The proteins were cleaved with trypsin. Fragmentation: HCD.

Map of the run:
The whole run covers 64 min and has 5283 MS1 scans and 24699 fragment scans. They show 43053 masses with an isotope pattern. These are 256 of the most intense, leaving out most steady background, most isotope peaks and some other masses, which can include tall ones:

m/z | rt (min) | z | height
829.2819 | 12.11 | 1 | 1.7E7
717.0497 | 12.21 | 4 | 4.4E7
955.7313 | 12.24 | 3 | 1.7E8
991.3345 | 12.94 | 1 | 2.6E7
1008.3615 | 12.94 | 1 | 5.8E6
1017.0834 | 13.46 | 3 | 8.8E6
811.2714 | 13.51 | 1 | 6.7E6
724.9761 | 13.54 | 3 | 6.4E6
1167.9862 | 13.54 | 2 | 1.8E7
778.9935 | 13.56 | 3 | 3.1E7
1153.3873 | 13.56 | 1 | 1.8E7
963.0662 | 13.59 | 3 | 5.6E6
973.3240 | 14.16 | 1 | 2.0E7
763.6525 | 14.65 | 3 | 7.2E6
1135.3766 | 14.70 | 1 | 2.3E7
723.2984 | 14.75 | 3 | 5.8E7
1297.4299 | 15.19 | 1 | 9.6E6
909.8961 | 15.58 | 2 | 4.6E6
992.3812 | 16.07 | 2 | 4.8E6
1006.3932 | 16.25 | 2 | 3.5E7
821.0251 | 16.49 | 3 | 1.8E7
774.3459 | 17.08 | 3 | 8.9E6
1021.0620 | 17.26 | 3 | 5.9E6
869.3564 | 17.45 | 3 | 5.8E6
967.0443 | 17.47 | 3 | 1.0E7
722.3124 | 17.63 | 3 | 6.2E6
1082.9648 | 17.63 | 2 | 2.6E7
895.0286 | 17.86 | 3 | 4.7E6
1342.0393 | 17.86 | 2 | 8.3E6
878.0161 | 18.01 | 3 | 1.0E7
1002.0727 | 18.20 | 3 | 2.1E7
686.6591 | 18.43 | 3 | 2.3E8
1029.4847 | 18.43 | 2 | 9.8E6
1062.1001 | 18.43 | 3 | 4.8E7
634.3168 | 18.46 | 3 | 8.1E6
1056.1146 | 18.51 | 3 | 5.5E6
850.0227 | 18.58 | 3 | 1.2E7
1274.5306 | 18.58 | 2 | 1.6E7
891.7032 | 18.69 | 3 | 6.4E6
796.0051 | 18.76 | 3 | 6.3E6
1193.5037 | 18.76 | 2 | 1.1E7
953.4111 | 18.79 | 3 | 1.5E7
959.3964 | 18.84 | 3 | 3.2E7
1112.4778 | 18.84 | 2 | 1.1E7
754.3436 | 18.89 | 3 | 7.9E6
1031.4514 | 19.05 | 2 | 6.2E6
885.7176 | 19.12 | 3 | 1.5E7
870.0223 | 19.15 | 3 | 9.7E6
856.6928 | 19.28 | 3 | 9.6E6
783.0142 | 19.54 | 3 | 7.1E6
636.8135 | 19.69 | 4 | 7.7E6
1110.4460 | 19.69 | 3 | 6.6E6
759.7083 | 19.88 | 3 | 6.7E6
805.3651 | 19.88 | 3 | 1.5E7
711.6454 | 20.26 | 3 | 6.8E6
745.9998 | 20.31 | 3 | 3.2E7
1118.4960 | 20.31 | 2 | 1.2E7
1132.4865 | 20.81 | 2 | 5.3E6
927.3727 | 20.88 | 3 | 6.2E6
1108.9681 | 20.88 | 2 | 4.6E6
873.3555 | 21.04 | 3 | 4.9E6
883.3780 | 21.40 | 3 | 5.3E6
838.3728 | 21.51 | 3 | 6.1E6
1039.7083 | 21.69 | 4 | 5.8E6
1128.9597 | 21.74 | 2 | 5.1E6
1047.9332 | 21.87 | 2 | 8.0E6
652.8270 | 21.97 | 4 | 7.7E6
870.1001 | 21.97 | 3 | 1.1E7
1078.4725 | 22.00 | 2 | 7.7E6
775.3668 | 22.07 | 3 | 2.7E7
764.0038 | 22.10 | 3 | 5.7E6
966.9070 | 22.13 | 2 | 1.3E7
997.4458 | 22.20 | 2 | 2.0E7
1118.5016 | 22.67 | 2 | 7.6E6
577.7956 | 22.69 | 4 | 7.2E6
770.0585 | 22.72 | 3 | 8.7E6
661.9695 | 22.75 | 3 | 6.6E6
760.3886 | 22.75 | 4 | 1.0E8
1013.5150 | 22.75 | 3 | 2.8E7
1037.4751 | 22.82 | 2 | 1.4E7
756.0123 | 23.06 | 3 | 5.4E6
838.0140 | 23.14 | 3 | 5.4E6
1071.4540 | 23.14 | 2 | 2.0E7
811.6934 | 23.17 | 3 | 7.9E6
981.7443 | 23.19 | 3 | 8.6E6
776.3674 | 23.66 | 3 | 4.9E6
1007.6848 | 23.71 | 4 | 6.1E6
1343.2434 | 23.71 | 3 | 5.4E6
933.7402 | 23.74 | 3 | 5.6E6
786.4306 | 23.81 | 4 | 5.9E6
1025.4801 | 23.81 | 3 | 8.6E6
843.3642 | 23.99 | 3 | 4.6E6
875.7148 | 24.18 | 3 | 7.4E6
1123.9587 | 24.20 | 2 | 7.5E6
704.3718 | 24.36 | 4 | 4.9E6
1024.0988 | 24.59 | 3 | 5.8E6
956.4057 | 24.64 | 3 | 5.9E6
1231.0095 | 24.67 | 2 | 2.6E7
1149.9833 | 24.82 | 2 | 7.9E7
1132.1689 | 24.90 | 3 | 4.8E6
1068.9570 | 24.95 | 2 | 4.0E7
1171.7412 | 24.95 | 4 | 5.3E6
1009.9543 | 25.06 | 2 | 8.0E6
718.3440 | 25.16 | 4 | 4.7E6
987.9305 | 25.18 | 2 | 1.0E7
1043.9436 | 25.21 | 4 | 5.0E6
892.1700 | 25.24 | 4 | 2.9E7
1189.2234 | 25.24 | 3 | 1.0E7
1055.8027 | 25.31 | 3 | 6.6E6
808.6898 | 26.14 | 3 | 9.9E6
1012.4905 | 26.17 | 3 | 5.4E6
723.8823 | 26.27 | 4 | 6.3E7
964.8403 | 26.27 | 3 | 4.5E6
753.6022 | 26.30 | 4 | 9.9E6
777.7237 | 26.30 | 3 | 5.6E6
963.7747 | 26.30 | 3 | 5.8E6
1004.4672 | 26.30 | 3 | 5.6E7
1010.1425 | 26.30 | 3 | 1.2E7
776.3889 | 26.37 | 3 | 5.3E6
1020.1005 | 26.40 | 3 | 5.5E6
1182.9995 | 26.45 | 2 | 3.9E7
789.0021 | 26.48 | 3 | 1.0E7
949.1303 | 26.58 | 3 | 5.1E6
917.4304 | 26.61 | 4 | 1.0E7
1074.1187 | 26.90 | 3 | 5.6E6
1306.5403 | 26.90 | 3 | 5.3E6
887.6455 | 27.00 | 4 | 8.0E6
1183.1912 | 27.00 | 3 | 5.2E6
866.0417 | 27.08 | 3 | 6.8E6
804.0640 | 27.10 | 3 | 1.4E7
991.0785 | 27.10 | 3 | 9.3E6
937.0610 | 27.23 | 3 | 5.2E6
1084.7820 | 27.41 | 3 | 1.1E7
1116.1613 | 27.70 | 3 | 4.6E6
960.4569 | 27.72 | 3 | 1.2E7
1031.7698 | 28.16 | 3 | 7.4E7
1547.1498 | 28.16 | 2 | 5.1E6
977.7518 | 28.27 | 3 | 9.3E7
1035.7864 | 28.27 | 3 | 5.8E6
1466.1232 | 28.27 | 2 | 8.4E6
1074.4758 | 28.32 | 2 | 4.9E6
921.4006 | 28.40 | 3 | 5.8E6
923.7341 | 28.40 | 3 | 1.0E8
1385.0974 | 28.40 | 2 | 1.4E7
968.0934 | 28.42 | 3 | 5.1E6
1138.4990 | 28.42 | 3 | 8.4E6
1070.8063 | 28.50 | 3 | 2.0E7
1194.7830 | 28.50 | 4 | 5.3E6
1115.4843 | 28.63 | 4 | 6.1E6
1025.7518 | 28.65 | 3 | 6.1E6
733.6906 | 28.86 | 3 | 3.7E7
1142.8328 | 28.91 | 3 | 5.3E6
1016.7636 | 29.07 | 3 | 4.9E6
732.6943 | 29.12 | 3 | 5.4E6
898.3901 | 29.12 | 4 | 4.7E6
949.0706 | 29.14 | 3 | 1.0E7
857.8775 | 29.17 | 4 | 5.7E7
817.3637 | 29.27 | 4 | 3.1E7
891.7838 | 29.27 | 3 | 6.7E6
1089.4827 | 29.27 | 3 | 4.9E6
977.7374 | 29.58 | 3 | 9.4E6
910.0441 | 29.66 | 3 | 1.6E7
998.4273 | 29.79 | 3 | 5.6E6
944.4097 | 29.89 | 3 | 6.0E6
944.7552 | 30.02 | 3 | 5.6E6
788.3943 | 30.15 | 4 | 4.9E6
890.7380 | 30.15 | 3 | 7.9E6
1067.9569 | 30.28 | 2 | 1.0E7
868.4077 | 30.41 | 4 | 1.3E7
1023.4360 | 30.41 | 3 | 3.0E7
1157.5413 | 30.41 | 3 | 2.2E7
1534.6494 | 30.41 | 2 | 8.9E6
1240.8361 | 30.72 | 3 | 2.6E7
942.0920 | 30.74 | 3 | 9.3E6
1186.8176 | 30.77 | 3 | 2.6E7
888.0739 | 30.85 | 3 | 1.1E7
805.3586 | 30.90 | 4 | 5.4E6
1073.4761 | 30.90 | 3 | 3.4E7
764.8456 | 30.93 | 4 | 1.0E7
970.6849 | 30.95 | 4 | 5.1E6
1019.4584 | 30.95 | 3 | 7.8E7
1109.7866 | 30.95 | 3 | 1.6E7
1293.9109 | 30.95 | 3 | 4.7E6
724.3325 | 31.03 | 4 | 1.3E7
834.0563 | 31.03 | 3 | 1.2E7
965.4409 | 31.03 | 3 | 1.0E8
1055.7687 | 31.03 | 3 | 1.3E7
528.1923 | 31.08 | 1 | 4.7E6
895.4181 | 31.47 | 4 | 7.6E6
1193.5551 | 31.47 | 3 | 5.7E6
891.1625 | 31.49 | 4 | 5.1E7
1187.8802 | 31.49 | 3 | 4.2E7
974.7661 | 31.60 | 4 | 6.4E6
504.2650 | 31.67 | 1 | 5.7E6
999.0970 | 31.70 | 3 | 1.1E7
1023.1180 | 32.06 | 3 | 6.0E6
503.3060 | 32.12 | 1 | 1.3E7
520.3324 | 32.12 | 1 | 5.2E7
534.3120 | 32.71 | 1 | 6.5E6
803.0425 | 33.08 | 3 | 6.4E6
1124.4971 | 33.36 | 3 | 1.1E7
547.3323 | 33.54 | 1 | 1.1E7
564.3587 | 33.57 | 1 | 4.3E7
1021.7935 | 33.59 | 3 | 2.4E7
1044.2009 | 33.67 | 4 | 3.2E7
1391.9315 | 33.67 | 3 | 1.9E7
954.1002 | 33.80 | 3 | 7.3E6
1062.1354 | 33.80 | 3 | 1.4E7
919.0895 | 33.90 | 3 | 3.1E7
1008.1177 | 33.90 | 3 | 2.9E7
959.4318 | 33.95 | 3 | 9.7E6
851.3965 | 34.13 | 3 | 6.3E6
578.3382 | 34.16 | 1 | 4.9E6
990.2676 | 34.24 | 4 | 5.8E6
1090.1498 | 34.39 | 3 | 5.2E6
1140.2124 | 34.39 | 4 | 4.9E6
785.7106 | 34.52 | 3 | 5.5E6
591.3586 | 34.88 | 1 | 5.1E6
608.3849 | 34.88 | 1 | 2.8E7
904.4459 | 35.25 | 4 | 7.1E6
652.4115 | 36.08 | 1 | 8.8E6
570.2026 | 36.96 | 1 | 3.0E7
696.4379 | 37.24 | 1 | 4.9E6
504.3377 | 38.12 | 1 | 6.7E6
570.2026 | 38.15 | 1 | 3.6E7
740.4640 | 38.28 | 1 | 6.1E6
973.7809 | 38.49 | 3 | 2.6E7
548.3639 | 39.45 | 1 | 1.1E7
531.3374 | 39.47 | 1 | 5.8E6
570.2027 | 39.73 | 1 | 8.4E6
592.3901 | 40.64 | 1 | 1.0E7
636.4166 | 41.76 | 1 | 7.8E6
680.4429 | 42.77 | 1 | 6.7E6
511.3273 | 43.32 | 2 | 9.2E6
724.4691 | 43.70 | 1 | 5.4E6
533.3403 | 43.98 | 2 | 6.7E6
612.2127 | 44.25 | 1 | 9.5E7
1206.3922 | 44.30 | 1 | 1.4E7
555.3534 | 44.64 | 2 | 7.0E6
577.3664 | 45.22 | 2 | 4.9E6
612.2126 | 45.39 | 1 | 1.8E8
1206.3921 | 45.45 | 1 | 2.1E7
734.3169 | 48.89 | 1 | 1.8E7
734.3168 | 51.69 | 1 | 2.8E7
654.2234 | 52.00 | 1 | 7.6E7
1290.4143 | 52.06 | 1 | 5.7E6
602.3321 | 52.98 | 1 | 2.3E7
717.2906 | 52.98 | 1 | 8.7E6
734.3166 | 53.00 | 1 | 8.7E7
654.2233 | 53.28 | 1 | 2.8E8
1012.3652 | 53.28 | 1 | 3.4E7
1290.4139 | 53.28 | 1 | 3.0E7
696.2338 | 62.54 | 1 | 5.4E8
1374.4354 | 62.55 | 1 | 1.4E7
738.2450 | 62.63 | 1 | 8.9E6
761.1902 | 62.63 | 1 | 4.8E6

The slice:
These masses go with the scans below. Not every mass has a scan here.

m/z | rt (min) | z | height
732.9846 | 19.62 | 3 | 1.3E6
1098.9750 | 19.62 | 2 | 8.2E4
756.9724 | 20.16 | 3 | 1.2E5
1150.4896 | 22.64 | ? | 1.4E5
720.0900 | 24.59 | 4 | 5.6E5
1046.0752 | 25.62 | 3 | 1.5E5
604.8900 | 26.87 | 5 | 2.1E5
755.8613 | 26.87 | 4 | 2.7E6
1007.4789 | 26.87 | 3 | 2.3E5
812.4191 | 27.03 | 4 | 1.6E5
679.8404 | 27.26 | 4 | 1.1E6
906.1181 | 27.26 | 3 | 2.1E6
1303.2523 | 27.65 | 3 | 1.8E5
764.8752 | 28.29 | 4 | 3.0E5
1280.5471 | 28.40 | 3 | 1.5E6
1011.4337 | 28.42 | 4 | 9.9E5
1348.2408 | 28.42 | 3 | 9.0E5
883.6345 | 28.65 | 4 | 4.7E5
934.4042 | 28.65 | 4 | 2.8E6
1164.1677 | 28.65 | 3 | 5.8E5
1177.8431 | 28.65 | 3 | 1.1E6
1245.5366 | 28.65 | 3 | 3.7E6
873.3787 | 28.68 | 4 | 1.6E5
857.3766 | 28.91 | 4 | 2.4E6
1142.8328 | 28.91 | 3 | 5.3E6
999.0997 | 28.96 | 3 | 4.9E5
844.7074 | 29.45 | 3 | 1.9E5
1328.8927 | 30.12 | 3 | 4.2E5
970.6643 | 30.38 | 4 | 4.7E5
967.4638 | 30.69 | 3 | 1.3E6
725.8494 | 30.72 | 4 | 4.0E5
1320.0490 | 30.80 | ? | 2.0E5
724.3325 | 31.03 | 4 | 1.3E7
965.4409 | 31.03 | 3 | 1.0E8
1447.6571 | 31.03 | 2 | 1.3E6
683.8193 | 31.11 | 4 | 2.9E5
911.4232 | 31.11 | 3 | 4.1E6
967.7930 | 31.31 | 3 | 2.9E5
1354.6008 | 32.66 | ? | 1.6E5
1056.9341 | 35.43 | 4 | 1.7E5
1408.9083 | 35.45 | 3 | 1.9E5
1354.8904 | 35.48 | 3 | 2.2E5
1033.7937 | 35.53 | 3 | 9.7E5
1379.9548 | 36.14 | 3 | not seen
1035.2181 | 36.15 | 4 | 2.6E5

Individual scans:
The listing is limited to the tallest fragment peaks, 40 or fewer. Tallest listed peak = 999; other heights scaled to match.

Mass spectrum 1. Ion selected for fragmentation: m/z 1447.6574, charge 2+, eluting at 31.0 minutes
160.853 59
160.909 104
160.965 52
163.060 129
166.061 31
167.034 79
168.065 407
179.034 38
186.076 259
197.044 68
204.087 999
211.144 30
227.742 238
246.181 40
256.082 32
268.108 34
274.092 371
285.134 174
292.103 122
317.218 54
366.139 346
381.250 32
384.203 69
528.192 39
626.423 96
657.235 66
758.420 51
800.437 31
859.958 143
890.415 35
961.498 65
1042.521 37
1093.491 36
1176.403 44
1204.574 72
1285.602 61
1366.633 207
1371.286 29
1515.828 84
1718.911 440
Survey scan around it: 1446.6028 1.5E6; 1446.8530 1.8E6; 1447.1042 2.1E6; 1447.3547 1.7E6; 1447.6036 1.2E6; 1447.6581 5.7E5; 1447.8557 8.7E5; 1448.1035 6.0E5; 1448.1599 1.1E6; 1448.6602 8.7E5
Match: FHVNYTQPLVAVK carrying about 1378 Da of N-glycan of unsettled composition 90%
Explained peaks: 246.181 y2, 317.218 y3, 626.423 y6, 285.134 b2, 384.203 b3, 890.415 b7, 168.065 HexNAc-2H2O, 186.076 HexNAc-H2O, 204.087 HexNAc, 366.139 HexHexNAc, 528.192 Hex2HexNAc, 758.420 Y0²⁺, 859.958 Y1²⁺, 961.498 Y2²⁺, 1042.521 Y3²⁺, 1204.574 Y5²⁺, 1515.828 Y0, 1718.911 Y1, 211.144 int. PL, 381.250 int. PLVA

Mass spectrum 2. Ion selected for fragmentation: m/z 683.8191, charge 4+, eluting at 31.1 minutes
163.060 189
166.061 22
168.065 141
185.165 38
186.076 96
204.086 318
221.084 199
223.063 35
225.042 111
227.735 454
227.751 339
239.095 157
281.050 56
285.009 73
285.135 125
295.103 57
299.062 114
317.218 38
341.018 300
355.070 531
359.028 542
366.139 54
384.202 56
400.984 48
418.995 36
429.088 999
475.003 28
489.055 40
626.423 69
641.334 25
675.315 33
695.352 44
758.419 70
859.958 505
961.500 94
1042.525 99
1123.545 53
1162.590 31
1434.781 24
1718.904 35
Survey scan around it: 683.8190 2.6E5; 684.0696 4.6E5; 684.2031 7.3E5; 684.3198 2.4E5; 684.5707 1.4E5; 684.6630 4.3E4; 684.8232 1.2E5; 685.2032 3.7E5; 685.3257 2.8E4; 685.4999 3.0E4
Match: FHVN(HexNAc2Hex5)YTQPLVAVK 90%
Explained peaks: 317.218 y3, 626.423 y6, 285.135 b2, 384.202 b3, 168.065 HexNAc-2H2O, 186.076 HexNAc-H2O, 204.086 HexNAc, 366.139 HexHexNAc, 641.334 Y2³⁺, 695.352 Y3³⁺, 758.419 Y0²⁺, 859.958 Y1²⁺, 961.500 Y2²⁺, 1042.525 Y3²⁺, 1123.545 Y4²⁺, 1718.904 Y1

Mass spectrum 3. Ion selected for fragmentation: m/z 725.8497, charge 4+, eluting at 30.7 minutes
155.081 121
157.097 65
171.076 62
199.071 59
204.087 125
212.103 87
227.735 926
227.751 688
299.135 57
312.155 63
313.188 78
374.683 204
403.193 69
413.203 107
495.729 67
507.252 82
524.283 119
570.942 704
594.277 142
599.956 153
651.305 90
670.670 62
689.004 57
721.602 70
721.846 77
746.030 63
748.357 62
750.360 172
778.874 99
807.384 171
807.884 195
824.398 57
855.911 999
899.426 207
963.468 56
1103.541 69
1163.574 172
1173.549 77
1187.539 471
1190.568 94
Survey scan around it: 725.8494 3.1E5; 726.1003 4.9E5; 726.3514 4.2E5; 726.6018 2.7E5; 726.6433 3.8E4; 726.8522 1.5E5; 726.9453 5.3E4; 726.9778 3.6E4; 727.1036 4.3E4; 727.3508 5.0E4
Match: ESLTSFGNGPLSPGGPSKPGGGGGGPGSGSTSR 90%
Explained peaks: 507.252 y5, 651.305 y7, 748.357 y8, 374.683 y8²⁺, 403.193 y9²⁺, 1187.539 y15, 750.360 y18²⁺, 778.874 y19²⁺, 807.384 y20²⁺, 855.911 y21²⁺, 570.942 y21³⁺, 899.426 y22²⁺, 599.956 y22³⁺, 689.004 y25³⁺, 746.030 y27³⁺, 1103.541 b11, 1190.568 b12, 199.071 b2-H2O, 312.155 b3-H2O, 413.203 b4-H2O, 1173.549 b12-NH3, 155.081 int. GP, 212.103 int. PGG, 299.135 int. SPGG, 313.188 int. PSK, 524.283 int. PGGPSK, 807.884 y20²⁺+i

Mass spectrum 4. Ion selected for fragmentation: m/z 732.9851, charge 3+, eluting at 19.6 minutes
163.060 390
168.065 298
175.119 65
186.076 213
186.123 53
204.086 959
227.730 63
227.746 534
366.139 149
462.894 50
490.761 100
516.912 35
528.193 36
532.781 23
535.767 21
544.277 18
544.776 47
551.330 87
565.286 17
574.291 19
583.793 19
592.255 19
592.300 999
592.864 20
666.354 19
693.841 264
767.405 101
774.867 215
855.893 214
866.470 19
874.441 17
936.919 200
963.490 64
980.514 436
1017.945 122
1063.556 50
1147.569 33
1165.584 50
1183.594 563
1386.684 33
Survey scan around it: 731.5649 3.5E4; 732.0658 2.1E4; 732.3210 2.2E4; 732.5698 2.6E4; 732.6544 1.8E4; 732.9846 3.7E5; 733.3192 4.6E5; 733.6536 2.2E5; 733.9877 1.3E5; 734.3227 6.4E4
Match: N(HexNAc2Hex5)VTDTFKR 90%
Explained peaks: 175.119 y1, 551.330 y4, 666.354 y5, 767.405 y6, 866.470 y7, 186.123 a2, 168.065 HexNAc-2H2O, 186.076 HexNAc-H2O, 204.086 HexNAc, 366.139 HexHexNAc, 462.894 Y2³⁺, 490.761 Y0²⁺, 516.912 Y3³⁺, 528.193 Hex2HexNAc, 592.300 Y1²⁺, 693.841 Y2²⁺, 774.867 Y3²⁺, 855.893 Y4²⁺, 936.919 Y5²⁺, 980.514 Y0, 1183.594 Y1, 1386.684 Y2

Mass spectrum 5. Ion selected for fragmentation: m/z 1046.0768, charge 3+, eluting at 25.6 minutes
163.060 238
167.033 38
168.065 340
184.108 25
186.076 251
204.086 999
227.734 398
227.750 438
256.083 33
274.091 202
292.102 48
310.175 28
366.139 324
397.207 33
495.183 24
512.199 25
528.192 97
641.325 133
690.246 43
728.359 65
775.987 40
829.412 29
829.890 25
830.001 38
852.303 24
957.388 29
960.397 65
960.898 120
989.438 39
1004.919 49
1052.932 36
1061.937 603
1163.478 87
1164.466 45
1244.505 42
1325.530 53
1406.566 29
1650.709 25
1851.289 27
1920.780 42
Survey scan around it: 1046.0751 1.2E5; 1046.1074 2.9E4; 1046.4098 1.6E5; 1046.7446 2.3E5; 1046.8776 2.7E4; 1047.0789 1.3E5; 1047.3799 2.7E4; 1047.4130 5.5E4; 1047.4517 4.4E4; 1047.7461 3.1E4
Match: NPC(cam)TSEQNC(cam)TSPFSYK plus an N-glycan near 1216 Da; its composition is open 90%
Explained peaks: 310.175 y2, 397.207 y3, 641.325 y5, 728.359 y6, 829.412 y7, 989.438 y8, 184.108 a2, 168.065 HexNAc-2H2O, 186.076 HexNAc-H2O, 204.086 HexNAc, 366.139 HexHexNAc, 528.192 Hex2HexNAc, 775.987 Y2³⁺, 830.001 Y3³⁺, 960.397 Y0²⁺, 1061.937 Y1²⁺, 1163.478 Y2²⁺, 1244.505 Y3²⁺, 1325.530 Y4²⁺, 960.898 Y0²⁺+i

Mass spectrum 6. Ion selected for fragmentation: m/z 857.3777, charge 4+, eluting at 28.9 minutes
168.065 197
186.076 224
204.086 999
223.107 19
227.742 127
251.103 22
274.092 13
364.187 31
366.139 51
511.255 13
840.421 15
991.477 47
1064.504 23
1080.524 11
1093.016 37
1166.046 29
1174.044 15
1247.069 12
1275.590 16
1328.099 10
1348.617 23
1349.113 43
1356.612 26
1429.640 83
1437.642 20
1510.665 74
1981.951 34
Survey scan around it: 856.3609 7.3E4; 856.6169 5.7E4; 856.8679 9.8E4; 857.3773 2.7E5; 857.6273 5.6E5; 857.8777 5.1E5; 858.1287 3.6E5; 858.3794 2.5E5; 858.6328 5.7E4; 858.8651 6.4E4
Match: SYIFIYDGNKN(HexNAc5Hex3Fuc1)STTR 90%
Explained peaks: 251.103 b2, 364.187 b3, 511.255 b4, 223.107 a2, 168.065 HexNAc-2H2O, 186.076 HexNAc-H2O, 204.086 HexNAc, 366.139 HexHexNAc, 991.477 Y1²⁺, 1064.504 Y1+Fuc²⁺, 1093.016 Y2²⁺, 1166.046 Y2+Fuc²⁺, 1174.044 Y3²⁺, 1981.951 Y1

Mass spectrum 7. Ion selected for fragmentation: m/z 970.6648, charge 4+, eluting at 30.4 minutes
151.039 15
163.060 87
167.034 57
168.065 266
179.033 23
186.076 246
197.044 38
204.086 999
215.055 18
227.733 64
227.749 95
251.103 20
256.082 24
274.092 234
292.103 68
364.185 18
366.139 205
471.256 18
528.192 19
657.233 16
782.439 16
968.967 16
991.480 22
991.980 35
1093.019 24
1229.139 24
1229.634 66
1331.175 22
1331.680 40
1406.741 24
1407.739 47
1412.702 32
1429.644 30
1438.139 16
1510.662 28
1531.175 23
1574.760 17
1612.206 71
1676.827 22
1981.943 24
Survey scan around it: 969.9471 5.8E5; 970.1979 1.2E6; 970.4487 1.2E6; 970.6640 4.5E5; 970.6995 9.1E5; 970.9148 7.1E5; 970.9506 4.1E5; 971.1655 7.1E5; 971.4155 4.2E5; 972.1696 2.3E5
Match: no confident match

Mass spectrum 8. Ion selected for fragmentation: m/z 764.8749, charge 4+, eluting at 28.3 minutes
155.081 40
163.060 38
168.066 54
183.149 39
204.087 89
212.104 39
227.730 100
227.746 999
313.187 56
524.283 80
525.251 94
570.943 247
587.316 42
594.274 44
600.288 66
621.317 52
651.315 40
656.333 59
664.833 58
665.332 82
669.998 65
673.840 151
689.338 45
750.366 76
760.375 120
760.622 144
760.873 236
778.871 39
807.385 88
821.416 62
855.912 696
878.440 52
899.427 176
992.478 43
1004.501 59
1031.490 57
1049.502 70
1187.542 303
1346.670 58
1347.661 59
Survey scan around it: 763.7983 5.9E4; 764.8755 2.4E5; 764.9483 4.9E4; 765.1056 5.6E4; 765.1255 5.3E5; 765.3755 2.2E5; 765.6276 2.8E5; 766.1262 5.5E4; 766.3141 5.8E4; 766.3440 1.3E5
Compared with scan 3, this peptide measures about 156.10 Da heavier. Shared peaks include scan 3's y7, y15, y18²⁺, y19²⁺, y20²⁺, y21²⁺, y21³⁺ and y22²⁺. Moved by the same mass: that scan's b12 to 1346.670 (b13 here).
Match: RESLTSFGNGPLSPGGPSKPGGGGGGPGSGSTSR 90%
Explained peaks: 651.315 y7, 1187.542 y15, 750.366 y18²⁺, 778.871 y19²⁺, 807.385 y20²⁺, 855.912 y21²⁺, 570.943 y21³⁺, 899.427 y22²⁺, 1004.501 y24²⁺, 669.998 y24³⁺, 587.316 b5, 821.416 b7, 878.440 b8, 992.478 b9, 1049.502 b10, 525.251 b10²⁺, 1346.670 b13, 673.840 b13²⁺, 656.333 b20³⁺, 1347.661 b31²⁺, 1031.490 b10-H2O, 621.317 b12-H2O²⁺, 664.833 b13-H2O²⁺, 665.332 b13-NH3²⁺, 760.375 p-H2O⁴⁺, 760.622 p-NH3⁴⁺, 155.081 int. GP, 212.104 int. PGG, 313.187 int. PSK, 524.283 int. PGGPSK, 760.873 p-NH3⁴⁺+i

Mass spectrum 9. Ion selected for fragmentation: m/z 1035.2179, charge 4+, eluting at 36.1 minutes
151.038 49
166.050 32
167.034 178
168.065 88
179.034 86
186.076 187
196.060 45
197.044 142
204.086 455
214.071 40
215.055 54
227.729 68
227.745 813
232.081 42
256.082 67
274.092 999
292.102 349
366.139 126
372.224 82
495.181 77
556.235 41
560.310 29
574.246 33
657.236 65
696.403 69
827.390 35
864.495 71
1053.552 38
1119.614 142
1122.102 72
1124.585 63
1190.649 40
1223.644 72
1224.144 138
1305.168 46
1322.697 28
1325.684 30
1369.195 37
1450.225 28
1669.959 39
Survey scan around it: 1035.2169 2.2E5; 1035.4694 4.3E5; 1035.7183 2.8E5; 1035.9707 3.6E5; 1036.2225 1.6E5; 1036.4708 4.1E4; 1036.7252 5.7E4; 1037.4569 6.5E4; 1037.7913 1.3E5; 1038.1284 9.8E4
Match: no confident match

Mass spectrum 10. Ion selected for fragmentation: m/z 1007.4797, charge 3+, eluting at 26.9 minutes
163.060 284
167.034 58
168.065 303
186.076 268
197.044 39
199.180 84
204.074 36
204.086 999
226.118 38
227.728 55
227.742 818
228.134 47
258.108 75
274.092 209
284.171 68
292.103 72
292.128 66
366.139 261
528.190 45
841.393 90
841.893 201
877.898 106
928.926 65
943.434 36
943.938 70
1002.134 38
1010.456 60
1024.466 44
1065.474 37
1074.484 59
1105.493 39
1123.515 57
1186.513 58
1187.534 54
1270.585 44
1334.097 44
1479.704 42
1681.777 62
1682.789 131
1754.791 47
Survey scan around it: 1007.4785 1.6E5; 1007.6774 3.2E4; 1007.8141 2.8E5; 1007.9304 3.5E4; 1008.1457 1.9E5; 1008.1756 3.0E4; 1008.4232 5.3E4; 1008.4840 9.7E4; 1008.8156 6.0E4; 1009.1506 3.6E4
Match: ILQEYQVQYTPQGDSDDGKENQTVHK 60%; else something unlisted 40%
Explained peaks: 284.171 y2, 1270.585 y11, 1754.791 y16, 877.898 y16²⁺, 1123.515 y20²⁺, 1187.534 y21²⁺, 1065.474 y19-NH3²⁺, 1074.484 b19-H2O²⁺, 199.180 a2

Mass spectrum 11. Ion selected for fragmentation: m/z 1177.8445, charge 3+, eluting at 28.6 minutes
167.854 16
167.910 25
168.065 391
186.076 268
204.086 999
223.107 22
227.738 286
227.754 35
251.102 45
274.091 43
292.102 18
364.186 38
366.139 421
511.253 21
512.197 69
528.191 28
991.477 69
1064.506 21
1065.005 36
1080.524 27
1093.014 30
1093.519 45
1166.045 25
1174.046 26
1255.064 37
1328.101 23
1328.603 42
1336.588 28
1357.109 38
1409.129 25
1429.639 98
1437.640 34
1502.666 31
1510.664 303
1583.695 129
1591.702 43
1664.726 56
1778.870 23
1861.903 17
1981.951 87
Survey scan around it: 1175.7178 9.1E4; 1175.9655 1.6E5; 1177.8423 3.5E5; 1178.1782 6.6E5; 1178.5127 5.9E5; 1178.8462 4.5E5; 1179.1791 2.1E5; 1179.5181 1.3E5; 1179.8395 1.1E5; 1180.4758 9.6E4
Match: SYIFIYDGNKNSTTR carrying about 1753 Da of N-glycan of unsettled composition 90%
Explained peaks: 251.102 b2, 364.186 b3, 511.253 b4, 223.107 a2, 168.065 HexNAc-2H2O, 186.076 HexNAc-H2O, 204.086 HexNAc, 366.139 HexHexNAc, 512.197 HexHexNAcFuc, 528.191 Hex2HexNAc, 991.477 Y1²⁺, 1064.506 Y1+Fuc²⁺, 1093.014 Y2²⁺, 1166.045 Y2+Fuc²⁺, 1174.046 Y3²⁺, 1255.064 Y4²⁺, 1778.870 Y0, 1981.951 Y1, 1065.005 Y1+Fuc²⁺+i, 1093.519 Y2²⁺+i

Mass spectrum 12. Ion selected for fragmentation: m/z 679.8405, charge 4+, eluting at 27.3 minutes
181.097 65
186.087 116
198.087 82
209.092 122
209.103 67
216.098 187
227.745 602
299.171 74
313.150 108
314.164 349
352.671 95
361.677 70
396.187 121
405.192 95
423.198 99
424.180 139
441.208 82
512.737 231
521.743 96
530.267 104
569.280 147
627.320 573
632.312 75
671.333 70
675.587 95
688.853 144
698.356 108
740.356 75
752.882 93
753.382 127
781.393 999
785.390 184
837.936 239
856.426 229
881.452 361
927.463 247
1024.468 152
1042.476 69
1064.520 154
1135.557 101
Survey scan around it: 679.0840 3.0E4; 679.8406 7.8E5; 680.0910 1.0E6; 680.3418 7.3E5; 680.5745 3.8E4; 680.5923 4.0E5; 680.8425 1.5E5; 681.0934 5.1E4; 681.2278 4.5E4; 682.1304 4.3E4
Match: QPSQPTTSQSLGQLQAHAASAPGSNPR 99%
Explained peaks: 530.267 y5, 627.320 y6, 314.164 y6²⁺, 698.356 y7, 785.390 y8, 856.426 y9, 927.463 y10, 1064.520 y11, 1135.557 y12, 632.312 y13²⁺, 688.853 y14²⁺, 752.882 y15²⁺, 781.393 y16²⁺, 837.936 y17²⁺, 881.452 y18²⁺, 313.150 b3, 441.208 b4, 740.356 b7, 1042.476 b10, 209.092 b2-NH3, 423.198 b4-H2O, 424.180 b4-NH3, 1024.468 b10-H2O, 675.587 p-NH3⁴⁺, 186.087 int. GQ, 198.087 int. SQ-H2O, 209.103 int. AH, 216.098 int. SQ, 299.171 int. LGQ, 753.382 y15²⁺+i

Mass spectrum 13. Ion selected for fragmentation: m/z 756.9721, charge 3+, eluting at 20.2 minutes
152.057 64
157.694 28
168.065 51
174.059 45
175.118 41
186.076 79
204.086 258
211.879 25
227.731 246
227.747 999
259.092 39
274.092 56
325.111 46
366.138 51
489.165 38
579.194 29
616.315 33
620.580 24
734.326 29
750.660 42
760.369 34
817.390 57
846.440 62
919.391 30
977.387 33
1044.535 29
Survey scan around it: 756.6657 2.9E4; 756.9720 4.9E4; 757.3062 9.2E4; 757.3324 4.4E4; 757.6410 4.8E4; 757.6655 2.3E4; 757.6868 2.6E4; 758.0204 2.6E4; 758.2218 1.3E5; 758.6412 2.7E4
Match: (ac)-MEEGSSGGSGGSDSNAGGSGGAQQR 90%
Explained peaks: 175.118 y1, 616.315 y6, 760.369 y8, 817.390 y9, 919.391 y22²⁺, 174.059 b1, 489.165 b4

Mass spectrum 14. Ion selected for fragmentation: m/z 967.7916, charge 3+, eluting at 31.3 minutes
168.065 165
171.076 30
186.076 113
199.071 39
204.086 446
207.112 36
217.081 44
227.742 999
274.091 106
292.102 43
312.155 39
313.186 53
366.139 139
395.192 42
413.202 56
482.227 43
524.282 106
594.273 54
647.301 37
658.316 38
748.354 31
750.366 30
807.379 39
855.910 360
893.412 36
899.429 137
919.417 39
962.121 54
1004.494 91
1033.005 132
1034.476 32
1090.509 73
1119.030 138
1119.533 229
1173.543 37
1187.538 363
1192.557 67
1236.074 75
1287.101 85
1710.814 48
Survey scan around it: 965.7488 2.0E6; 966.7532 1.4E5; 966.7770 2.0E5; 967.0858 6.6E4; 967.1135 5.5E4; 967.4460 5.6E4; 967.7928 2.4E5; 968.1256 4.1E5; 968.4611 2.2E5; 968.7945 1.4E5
Compared with scan 3, the neutral mass is about 0.98 Da heavier. Shared peaks include scan 3's y8, y15, y18²⁺, y20²⁺, y21²⁺ and y22²⁺.
Match: ESLTSFGN(deam)GPLSPGGPSKPGGGGGGPGSGSTSR 98%
Explained peaks: 594.273 y6, 748.354 y8, 919.417 y11, 1187.538 y15, 658.316 y16²⁺, 750.366 y18²⁺, 807.379 y20²⁺, 1710.814 y21, 855.910 y21²⁺, 899.429 y22²⁺, 1004.494 y24²⁺, 1033.005 y25²⁺, 1090.509 y26²⁺, 1119.030 y27²⁺, 1192.557 y28²⁺, 1236.074 y29²⁺, 217.081 b2, 199.071 b2-H2O, 312.155 b3-H2O, 413.202 b4-H2O, 647.301 b6-H2O, 1173.543 b12-H2O, 962.121 p-NH3³⁺, 313.186 int. PSK, 524.282 int. PGGPSK, 1119.533 y27²⁺+i

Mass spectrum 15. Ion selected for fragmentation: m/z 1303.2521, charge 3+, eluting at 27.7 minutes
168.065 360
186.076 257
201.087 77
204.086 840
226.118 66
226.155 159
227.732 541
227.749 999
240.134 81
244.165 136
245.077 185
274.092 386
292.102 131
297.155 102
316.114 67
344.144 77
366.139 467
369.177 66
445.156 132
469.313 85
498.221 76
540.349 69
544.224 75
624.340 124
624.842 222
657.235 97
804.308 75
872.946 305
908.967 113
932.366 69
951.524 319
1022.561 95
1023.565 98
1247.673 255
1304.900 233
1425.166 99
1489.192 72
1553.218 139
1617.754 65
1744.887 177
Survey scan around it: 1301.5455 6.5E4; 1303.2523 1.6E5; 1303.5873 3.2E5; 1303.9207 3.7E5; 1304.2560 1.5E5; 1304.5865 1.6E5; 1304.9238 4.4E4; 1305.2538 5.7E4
Match: AEDEVMEGAQGGEDAATGDSATAPAAEEPQAPAENAPKPK 90%
Explained peaks: 244.165 y2, 469.313 y4, 540.349 y5, 951.524 y9, 1022.561 y10, 1247.673 y12, 624.340 y12²⁺, 1744.887 y17, 872.946 y17²⁺, 201.087 b2, 316.114 b3, 445.156 b4, 544.224 b5, 804.308 b7, 932.366 b9, 226.155 y2-H2O, 240.134 int. APA, 297.155 int. PQA, 344.144 int. DEV, 369.177 int. PAAE, 498.221 int. PAAEE, 1023.565 y10+i

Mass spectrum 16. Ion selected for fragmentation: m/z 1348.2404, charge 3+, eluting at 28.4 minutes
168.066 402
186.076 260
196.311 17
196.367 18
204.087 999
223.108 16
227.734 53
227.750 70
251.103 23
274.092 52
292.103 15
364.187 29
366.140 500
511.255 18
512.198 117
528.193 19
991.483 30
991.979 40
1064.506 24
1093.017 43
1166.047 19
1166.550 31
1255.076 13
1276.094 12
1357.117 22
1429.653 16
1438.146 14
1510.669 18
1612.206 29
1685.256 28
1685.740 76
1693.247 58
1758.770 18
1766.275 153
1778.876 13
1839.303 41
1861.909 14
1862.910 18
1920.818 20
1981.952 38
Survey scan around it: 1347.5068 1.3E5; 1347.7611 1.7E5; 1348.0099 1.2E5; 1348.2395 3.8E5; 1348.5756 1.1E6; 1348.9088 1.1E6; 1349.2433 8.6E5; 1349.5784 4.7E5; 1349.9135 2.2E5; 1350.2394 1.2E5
Match: SYIFIYDGNKN(HexNAc5Hex5Fuc1NeuAc1)STTR via the M+1 peak 90%
Explained peaks: 251.103 b2, 364.187 b3, 511.255 b4, 223.108 a2, 168.066 HexNAc-2H2O, 186.076 HexNAc-H2O, 204.087 HexNAc, 274.092 NeuAc-H2O, 292.103 NeuAc, 366.140 HexHexNAc, 512.198 HexHexNAcFuc, 528.193 Hex2HexNAc, 991.483 Y1²⁺, 1064.506 Y1+Fuc²⁺, 1093.017 Y2²⁺, 1166.047 Y2+Fuc²⁺, 1255.076 Y4²⁺, 1778.876 Y0, 1981.952 Y1, 991.979 Y1²⁺+i, 1166.550 Y2+Fuc²⁺+i

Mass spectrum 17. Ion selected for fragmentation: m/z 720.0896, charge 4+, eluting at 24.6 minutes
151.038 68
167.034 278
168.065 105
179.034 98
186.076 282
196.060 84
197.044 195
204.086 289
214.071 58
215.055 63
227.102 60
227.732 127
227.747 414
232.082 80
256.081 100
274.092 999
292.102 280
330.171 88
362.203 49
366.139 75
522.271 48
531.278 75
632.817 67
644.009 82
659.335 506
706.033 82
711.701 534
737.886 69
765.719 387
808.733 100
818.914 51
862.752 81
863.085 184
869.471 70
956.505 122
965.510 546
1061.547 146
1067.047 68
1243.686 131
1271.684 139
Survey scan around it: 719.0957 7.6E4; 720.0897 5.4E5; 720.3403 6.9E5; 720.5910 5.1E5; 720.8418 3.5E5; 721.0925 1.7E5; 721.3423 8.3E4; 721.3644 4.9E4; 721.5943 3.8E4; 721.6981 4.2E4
Match: none found

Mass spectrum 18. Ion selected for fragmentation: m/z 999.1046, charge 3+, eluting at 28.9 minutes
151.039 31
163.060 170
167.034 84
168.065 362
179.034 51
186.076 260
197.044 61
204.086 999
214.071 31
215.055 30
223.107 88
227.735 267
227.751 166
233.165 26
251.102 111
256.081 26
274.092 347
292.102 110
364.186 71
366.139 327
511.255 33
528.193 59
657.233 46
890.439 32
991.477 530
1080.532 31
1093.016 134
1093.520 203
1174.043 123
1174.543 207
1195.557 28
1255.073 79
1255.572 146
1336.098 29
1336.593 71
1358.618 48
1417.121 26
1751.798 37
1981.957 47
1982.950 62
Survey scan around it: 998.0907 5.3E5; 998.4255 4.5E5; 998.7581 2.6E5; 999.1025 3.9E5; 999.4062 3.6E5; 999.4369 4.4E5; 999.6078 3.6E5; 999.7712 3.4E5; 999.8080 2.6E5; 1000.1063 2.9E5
Match: SYIFIYDGNKNSTTR carrying about 1216 Da of N-glycan of unsettled composition 90%
Explained peaks: 251.102 b2, 364.186 b3, 511.255 b4, 223.107 a2, 168.065 HexNAc-2H2O, 186.076 HexNAc-H2O, 204.086 HexNAc, 366.139 HexHexNAc, 528.193 Hex2HexNAc, 991.477 Y1²⁺, 1093.016 Y2²⁺, 1174.043 Y3²⁺, 1255.073 Y4²⁺, 1336.098 Y5²⁺, 1981.957 Y1, 1093.520 Y2²⁺+i, 1174.543 Y3²⁺+i, 1255.572 Y4²⁺+i, 1336.593 Y5²⁺+i, 1982.950 Y1+i

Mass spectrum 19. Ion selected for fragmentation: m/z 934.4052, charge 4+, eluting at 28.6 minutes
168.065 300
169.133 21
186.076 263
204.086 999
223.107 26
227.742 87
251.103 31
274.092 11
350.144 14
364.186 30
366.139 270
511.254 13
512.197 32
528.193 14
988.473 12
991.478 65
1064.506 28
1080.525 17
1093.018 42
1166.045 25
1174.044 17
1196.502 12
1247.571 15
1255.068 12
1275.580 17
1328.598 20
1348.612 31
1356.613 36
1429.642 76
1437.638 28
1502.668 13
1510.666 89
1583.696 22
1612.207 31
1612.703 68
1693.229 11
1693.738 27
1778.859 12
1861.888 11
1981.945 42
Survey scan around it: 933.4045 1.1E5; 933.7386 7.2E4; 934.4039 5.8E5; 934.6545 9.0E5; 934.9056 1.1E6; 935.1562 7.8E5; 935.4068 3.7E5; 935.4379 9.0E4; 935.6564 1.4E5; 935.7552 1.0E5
Match: SYIFIYDGNKNSTTR plus an N-glycan near 1956 Da; its composition is open 90%
Explained peaks: 251.103 b2, 364.186 b3, 511.254 b4, 223.107 a2, 168.065 HexNAc-2H2O, 186.076 HexNAc-H2O, 204.086 HexNAc, 366.139 HexHexNAc, 512.197 HexHexNAcFuc, 528.193 Hex2HexNAc, 991.478 Y1²⁺, 1064.506 Y1+Fuc²⁺, 1093.018 Y2²⁺, 1166.045 Y2+Fuc²⁺, 1174.044 Y3²⁺, 1255.068 Y4²⁺, 1778.859 Y0, 1981.945 Y1

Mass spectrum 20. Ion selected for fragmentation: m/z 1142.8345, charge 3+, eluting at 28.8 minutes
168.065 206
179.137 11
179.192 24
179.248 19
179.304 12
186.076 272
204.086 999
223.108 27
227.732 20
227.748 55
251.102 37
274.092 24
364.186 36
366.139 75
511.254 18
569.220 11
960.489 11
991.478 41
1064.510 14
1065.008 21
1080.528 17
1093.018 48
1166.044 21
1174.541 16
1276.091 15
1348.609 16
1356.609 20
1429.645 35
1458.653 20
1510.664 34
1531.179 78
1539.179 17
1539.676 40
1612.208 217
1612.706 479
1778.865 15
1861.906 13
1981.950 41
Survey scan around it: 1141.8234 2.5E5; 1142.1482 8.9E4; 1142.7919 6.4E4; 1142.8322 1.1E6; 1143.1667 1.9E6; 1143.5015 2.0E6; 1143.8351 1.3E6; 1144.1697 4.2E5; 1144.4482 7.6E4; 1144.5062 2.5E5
Match: SYIFIYDGNKN(HexNAc5Hex3Fuc1)STTR 90%
Explained peaks: 251.102 b2, 364.186 b3, 511.254 b4, 223.108 a2, 168.065 HexNAc-2H2O, 186.076 HexNAc-H2O, 204.086 HexNAc, 366.139 HexHexNAc, 991.478 Y1²⁺, 1064.510 Y1+Fuc²⁺, 1093.018 Y2²⁺, 1166.044 Y2+Fuc²⁺, 1778.865 Y0, 1981.950 Y1, 1065.008 Y1+Fuc²⁺+i

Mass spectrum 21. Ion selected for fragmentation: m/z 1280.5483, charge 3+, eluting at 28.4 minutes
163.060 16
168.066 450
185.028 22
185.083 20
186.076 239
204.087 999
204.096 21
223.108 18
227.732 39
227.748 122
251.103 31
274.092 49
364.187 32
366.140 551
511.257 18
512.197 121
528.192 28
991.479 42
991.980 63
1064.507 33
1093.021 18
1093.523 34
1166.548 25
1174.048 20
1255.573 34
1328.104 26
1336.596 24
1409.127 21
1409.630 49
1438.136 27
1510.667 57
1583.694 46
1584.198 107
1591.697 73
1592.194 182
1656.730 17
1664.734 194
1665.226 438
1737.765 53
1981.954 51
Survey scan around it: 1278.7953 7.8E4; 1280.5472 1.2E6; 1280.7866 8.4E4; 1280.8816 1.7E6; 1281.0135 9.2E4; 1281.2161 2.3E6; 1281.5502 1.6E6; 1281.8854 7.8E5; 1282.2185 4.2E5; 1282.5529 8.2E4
Match: SYIFIYDGNKN(HexNAc4Hex5Fuc1NeuAc1)STTR via the M+1 peak 90%
Explained peaks: 251.103 b2, 364.187 b3, 511.257 b4, 223.108 a2, 168.066 HexNAc-2H2O, 186.076 HexNAc-H2O, 204.087 HexNAc, 274.092 NeuAc-H2O, 366.140 HexHexNAc, 512.197 HexHexNAcFuc, 528.192 Hex2HexNAc, 991.479 Y1²⁺, 1064.507 Y1+Fuc²⁺, 1093.021 Y2²⁺, 1174.048 Y3²⁺, 1981.954 Y1, 991.980 Y1²⁺+i, 1093.523 Y2²⁺+i

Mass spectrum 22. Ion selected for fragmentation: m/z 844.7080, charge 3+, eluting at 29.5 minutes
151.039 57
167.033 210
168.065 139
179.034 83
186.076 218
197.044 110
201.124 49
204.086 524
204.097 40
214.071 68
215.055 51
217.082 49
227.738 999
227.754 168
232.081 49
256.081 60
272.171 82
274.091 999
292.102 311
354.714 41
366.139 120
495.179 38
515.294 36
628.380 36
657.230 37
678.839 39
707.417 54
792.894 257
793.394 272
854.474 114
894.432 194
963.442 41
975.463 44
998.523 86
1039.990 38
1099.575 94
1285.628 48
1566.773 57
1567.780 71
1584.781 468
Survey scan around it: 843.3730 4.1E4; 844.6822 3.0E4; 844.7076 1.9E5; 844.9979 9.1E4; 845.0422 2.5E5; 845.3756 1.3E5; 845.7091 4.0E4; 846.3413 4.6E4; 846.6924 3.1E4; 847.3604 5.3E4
Match: EVAGETGSPELSGVPR plus O-linked sugar of composition HexNAc1Hex1NeuAc2 (+947.323 Da), site not determined 90%
Explained peaks: 272.171 y2, 515.294 y5, 628.380 y6, 854.474 y8, 998.523 y10, 1099.575 y11, 1285.628 y13, 678.839 y14²⁺, 201.124 a2, 168.065 HexNAc-2H2O, 186.076 HexNAc-H2O, 204.086 HexNAc, 274.091 NeuAc-H2O, 292.102 NeuAc, 366.139 HexHexNAc, 657.230 HexHexNAcNeuAc, 792.894 Y0²⁺, 894.432 Y1²⁺, 1584.781 Y0, 793.394 Y0²⁺+i

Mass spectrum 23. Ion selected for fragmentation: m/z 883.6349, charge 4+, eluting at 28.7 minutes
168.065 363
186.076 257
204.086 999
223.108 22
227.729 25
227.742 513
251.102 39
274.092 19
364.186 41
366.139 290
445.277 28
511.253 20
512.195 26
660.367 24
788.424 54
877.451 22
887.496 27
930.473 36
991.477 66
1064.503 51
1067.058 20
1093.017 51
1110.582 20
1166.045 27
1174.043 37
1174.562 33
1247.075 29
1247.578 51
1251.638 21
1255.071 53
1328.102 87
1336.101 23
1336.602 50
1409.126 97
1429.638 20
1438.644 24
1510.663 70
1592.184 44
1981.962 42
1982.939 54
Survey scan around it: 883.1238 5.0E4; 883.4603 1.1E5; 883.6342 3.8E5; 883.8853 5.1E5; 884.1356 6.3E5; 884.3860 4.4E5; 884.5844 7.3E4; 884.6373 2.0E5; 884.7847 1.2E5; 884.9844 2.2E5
Match: SYIFIYDGNKNSTTR with an N-glycan of about 1753 Da, composition not settled 90%
Explained peaks: 877.451 y8, 251.102 b2, 364.186 b3, 511.253 b4, 223.108 a2, 168.065 HexNAc-2H2O, 186.076 HexNAc-H2O, 204.086 HexNAc, 366.139 HexHexNAc, 512.195 HexHexNAcFuc, 991.477 Y1²⁺, 1064.503 Y1+Fuc²⁺, 1093.017 Y2²⁺, 1166.045 Y2+Fuc²⁺, 1174.043 Y3²⁺, 1255.071 Y4²⁺, 1336.101 Y5²⁺, 1981.962 Y1, 1336.602 Y5²⁺+i

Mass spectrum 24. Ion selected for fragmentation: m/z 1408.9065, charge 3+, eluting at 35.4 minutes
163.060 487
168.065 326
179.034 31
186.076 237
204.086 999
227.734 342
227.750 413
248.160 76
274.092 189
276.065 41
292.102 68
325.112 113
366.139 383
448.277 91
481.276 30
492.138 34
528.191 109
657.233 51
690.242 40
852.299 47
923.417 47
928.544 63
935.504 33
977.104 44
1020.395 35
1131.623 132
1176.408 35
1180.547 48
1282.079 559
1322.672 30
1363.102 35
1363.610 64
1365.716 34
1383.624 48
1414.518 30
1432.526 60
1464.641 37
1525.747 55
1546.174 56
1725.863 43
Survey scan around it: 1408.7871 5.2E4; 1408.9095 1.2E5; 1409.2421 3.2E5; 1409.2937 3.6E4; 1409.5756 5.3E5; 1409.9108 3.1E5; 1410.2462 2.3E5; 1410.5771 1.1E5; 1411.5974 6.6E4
Match: TDC(cam)DSSTASLC(cam)SFPVANVSLTK carrying about 1865 Da of N-glycan of unsettled composition 90%
Explained peaks: 248.160 y2, 448.277 y4, 928.544 y9, 1322.672 y12, 492.138 b4, 1432.526 b13, 1020.395 b10-H2O, 1414.518 b13-H2O, 168.065 HexNAc-2H2O, 186.076 HexNAc-H2O, 204.086 HexNAc, 366.139 HexHexNAc, 528.191 Hex2HexNAc, 1180.547 Y0²⁺, 1282.079 Y1²⁺, 1383.624 Y2²⁺, 1464.641 Y3²⁺, 276.065 int. DC(cam), 481.276 int. PVANV

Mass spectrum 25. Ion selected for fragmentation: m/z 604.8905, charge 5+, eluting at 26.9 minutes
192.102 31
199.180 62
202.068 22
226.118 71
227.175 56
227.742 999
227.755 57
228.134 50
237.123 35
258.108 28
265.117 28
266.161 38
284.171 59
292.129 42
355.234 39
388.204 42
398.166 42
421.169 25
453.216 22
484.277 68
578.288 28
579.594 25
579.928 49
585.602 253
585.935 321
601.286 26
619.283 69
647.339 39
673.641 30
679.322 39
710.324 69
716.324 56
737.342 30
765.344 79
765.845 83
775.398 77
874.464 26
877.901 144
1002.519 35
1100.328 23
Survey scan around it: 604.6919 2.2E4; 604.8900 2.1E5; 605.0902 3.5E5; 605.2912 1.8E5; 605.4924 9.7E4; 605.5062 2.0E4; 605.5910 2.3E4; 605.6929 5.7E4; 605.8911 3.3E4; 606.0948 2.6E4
Match: ILQEYQVQYTPQGDSDDGKENQTVHK 99%
Explained peaks: 284.171 y2, 578.288 y10²⁺, 679.322 y12²⁺, 453.216 y12³⁺, 765.344 y14²⁺, 877.901 y16²⁺, 585.602 y16³⁺, 619.283 y17³⁺, 673.641 y18³⁺, 716.324 y19³⁺, 227.175 b2, 355.234 b3, 484.277 b4, 647.339 b5, 775.398 b6, 874.464 b7, 1002.519 b8, 266.161 y2-H2O, 199.180 a2, 601.286 p-H2O⁵⁺, 398.166 int. PQGD, 421.169 int. QEY, 585.935 y16³⁺+i, 765.845 y14²⁺+i

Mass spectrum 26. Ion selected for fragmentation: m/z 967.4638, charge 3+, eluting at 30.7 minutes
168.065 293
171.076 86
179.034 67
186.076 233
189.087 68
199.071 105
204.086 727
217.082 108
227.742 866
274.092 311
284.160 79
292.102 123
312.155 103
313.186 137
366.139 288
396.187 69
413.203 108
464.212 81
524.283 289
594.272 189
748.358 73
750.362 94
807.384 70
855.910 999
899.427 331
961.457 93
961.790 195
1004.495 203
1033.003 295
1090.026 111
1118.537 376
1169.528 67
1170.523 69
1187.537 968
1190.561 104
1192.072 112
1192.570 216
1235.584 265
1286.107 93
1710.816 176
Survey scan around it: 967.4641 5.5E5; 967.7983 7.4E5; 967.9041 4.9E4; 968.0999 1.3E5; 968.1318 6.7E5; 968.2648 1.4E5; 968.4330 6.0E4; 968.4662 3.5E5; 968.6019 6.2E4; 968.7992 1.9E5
The same neutral mass as scan 3, at another charge and at about the same time. Shared peaks include scan 3's b12, y8, y15, y18²⁺, y20²⁺, y21²⁺ and y22²⁺.
Match: ESLTSFGNGPLSPGGPSKPGGGGGGPGSGSTSR 90%
Explained peaks: 748.358 y8, 1187.537 y15, 594.272 y15²⁺, 750.362 y18²⁺, 807.384 y20²⁺, 1710.816 y21, 855.910 y21²⁺, 899.427 y22²⁺, 1004.495 y24²⁺, 1033.003 y25²⁺, 1090.026 y26²⁺, 1118.537 y27²⁺, 1192.072 y28²⁺, 1235.584 y29²⁺, 1286.107 y30²⁺, 217.082 b2, 1190.561 b12, 1169.528 y15-H2O, 199.071 b2-H2O, 312.155 b3-H2O, 413.203 b4-H2O, 189.087 a2, 961.457 p-H2O³⁺, 961.790 p-NH3³⁺, 313.186 int. PSK, 396.187 int. PGGPS, 524.283 int. PGGPSK, 1170.523 y15-H2O+i, 1192.570 y28²⁺+i

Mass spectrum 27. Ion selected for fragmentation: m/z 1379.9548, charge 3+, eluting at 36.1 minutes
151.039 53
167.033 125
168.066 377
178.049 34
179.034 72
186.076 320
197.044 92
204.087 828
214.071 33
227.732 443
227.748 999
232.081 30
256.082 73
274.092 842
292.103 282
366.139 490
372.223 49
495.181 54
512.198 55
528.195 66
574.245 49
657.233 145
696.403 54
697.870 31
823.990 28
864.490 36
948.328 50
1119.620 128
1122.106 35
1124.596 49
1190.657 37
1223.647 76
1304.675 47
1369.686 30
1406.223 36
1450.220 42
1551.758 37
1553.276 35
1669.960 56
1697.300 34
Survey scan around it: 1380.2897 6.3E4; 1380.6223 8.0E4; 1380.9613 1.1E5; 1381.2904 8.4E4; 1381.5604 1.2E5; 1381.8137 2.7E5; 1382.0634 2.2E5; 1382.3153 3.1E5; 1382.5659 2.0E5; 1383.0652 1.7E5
Match: unassigned

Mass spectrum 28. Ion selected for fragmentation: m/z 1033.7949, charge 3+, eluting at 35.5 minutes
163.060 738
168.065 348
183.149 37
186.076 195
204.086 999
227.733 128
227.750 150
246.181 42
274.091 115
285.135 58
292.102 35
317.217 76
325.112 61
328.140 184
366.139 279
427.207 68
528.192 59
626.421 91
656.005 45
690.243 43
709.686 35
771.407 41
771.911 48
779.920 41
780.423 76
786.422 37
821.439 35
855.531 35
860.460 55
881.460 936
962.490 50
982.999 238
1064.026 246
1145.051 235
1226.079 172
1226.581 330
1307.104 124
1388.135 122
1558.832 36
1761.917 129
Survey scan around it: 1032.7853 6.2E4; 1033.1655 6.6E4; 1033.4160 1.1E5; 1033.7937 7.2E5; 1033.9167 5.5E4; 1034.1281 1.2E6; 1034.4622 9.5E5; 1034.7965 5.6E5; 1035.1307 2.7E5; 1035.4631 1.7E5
Match: not identified

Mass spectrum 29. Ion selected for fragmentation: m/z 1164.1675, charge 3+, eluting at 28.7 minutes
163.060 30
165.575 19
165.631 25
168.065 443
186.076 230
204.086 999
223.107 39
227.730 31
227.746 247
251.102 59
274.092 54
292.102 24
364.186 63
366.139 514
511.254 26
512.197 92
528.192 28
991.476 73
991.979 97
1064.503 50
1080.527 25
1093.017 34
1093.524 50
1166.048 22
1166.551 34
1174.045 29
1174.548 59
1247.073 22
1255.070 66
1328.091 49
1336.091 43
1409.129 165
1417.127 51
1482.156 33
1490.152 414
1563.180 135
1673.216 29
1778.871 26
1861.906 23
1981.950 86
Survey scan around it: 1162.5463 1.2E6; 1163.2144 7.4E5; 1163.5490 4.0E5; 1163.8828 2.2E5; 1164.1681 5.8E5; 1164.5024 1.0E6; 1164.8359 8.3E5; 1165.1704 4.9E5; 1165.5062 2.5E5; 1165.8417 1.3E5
Match: SYIFIYDGNKNSTTR with an N-glycan of about 1712 Da, composition not settled 90%
Explained peaks: 251.102 b2, 364.186 b3, 511.254 b4, 223.107 a2, 168.065 HexNAc-2H2O, 186.076 HexNAc-H2O, 204.086 HexNAc, 366.139 HexHexNAc, 512.197 HexHexNAcFuc, 528.192 Hex2HexNAc, 991.476 Y1²⁺, 1064.503 Y1+Fuc²⁺, 1093.017 Y2²⁺, 1166.048 Y2+Fuc²⁺, 1174.045 Y3²⁺, 1255.070 Y4²⁺, 1336.091 Y5²⁺, 1778.871 Y0, 1981.950 Y1, 991.979 Y1²⁺+i, 1093.524 Y2²⁺+i, 1166.551 Y2+Fuc²⁺+i, 1174.548 Y3²⁺+i

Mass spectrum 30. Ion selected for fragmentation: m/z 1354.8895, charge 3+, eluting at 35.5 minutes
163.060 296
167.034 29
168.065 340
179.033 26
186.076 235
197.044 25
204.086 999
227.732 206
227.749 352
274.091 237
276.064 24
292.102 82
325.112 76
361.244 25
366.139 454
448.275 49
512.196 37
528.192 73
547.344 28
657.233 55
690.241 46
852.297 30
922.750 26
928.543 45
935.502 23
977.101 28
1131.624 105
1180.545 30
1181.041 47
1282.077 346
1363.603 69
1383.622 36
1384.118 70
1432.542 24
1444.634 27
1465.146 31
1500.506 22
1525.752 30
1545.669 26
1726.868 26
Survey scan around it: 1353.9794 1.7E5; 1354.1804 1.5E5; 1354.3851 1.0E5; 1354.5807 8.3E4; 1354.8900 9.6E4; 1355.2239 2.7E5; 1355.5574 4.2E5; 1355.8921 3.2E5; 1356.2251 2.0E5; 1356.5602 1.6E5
Match: unassigned

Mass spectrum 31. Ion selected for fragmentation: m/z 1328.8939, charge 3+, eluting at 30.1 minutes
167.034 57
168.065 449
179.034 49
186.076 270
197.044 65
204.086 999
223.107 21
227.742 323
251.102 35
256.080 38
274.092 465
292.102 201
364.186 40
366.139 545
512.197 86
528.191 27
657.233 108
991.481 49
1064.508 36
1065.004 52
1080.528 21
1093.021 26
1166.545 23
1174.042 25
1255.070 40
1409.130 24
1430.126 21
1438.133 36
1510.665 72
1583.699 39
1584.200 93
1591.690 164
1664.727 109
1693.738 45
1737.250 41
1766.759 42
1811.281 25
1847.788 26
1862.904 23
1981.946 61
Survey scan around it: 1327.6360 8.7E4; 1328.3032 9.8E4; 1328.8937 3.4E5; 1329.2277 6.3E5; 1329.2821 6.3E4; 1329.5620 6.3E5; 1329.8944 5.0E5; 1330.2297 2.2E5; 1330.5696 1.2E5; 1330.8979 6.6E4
Match: no confident match

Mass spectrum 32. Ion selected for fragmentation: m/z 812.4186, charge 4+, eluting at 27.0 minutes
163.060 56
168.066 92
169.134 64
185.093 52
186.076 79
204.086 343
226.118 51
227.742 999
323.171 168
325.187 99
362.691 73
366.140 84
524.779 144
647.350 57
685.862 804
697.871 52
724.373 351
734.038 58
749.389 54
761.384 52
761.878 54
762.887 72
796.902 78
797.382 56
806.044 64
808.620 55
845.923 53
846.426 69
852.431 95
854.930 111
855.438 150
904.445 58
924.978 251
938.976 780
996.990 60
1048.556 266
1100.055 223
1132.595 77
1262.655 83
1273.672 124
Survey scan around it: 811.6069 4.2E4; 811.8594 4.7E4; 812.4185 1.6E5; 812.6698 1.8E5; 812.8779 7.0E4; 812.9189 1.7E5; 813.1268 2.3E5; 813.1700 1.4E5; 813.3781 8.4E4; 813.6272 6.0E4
Match: RANSVQASRPAPASMPSPAPPQPVQPGPPGGSR 60%; else something unlisted 40%
Explained peaks: 724.373 y8, 362.691 y8²⁺, 852.431 y9, 1048.556 y11, 524.779 y11²⁺, 1273.672 y13, 685.862 y14²⁺, 762.887 b15²⁺, 854.930 b17²⁺, 938.976 b19²⁺, 1100.055 b22²⁺, 797.382 b8-NH3, 845.923 b17-H2O²⁺, 185.093 int. PS, 226.118 int. PQ, 323.171 int. PPQ, 325.187 int. QPV, 647.350 int. PPQPVQ, 846.426 b17-H2O²⁺+i, 855.438 b17²⁺+i

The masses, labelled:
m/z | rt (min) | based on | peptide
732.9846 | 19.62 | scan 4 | N(HexNAc2Hex5)VTDTFKR
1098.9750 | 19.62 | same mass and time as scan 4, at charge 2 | N(HexNAc2Hex5)VTDTFKR
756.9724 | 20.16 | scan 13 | (ac)-MEEGSSGGSGGSDSNAGGSGGAQQR
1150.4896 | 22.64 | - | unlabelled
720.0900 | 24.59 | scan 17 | unlabelled
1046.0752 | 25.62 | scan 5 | NPC(cam)TSEQNC(cam)TSPFSYK, glycosylated (about 1216 Da of glycan, composition uncertain)
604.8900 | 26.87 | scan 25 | ILQEYQVQYTPQGDSDDGKENQTVHK
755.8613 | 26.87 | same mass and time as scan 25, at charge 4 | ILQEYQVQYTPQGDSDDGKENQTVHK
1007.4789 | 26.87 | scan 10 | ILQEYQVQYTPQGDSDDGKENQTVHK (uncertain)
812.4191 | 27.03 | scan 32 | RANSVQASRPAPASMPSPAPPQPVQPGPPGGSR (uncertain)
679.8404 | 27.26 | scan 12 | QPSQPTTSQSLGQLQAHAASAPGSNPR
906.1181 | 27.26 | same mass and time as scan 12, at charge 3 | QPSQPTTSQSLGQLQAHAASAPGSNPR
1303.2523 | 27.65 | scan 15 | AEDEVMEGAQGGEDAATGDSATAPAAEEPQAPAENAPKPK
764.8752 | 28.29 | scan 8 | RESLTSFGNGPLSPGGPSKPGGGGGGPGSGSTSR
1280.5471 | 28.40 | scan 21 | SYIFIYDGNKN(HexNAc4Hex5Fuc1NeuAc1)STTR via the M+1 peak
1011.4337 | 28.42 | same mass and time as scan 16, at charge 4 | SYIFIYDGNKN(HexNAc5Hex5Fuc1NeuAc1)STTR via the M+1 peak
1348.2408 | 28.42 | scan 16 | SYIFIYDGNKN(HexNAc5Hex5Fuc1NeuAc1)STTR via the M+1 peak
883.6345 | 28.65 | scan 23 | SYIFIYDGNKNSTTR, glycosylated (about 1753 Da of glycan, composition uncertain)
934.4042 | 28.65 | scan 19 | SYIFIYDGNKNSTTR with an N-glycan of about 1956 Da, composition not settled
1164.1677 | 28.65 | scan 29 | SYIFIYDGNKNSTTR carrying about 1712 Da of N-glycan of unsettled composition
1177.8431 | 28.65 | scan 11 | SYIFIYDGNKNSTTR plus an N-glycan near 1753 Da; its composition is open
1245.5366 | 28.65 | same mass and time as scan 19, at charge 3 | SYIFIYDGNKNSTTR carrying about 1956 Da of N-glycan of unsettled composition
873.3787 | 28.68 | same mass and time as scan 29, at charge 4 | SYIFIYDGNKNSTTR with an N-glycan of about 1712 Da, composition not settled
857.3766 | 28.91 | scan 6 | SYIFIYDGNKN(HexNAc5Hex3Fuc1)STTR
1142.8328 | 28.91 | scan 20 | SYIFIYDGNKN(HexNAc5Hex3Fuc1)STTR
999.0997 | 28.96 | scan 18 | SYIFIYDGNKNSTTR, glycosylated (about 1216 Da of glycan, composition uncertain)
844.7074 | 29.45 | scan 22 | EVAGETGSPELSGVPR, carrying O-linked sugar of composition HexNAc1Hex1NeuAc2 (+947.323 Da) at an undetermined site
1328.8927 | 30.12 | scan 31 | unlabelled
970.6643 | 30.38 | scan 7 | unlabelled
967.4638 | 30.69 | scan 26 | ESLTSFGNGPLSPGGPSKPGGGGGGPGSGSTSR
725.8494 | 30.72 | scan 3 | ESLTSFGNGPLSPGGPSKPGGGGGGPGSGSTSR
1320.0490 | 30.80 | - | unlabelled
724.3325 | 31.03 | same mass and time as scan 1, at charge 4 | FHVNYTQPLVAVK carrying about 1378 Da of N-glycan of unsettled composition
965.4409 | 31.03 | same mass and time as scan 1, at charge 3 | FHVNYTQPLVAVK with an N-glycan of about 1378 Da, composition not settled
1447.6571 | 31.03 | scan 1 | FHVNYTQPLVAVK, glycosylated (about 1378 Da of glycan, composition uncertain)
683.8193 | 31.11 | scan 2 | FHVN(HexNAc2Hex5)YTQPLVAVK
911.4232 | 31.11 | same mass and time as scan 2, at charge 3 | FHVN(HexNAc2Hex5)YTQPLVAVK
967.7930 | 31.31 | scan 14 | ESLTSFGN(deam)GPLSPGGPSKPGGGGGGPGSGSTSR
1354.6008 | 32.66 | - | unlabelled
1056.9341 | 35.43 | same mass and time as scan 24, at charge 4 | TDC(cam)DSSTASLC(cam)SFPVANVSLTK plus an N-glycan near 1865 Da; its composition is open
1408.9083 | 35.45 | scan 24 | TDC(cam)DSSTASLC(cam)SFPVANVSLTK plus an N-glycan near 1865 Da; its composition is open
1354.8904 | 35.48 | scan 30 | unlabelled
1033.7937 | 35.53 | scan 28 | unlabelled
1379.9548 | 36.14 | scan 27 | unlabelled
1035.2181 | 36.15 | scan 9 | unlabelled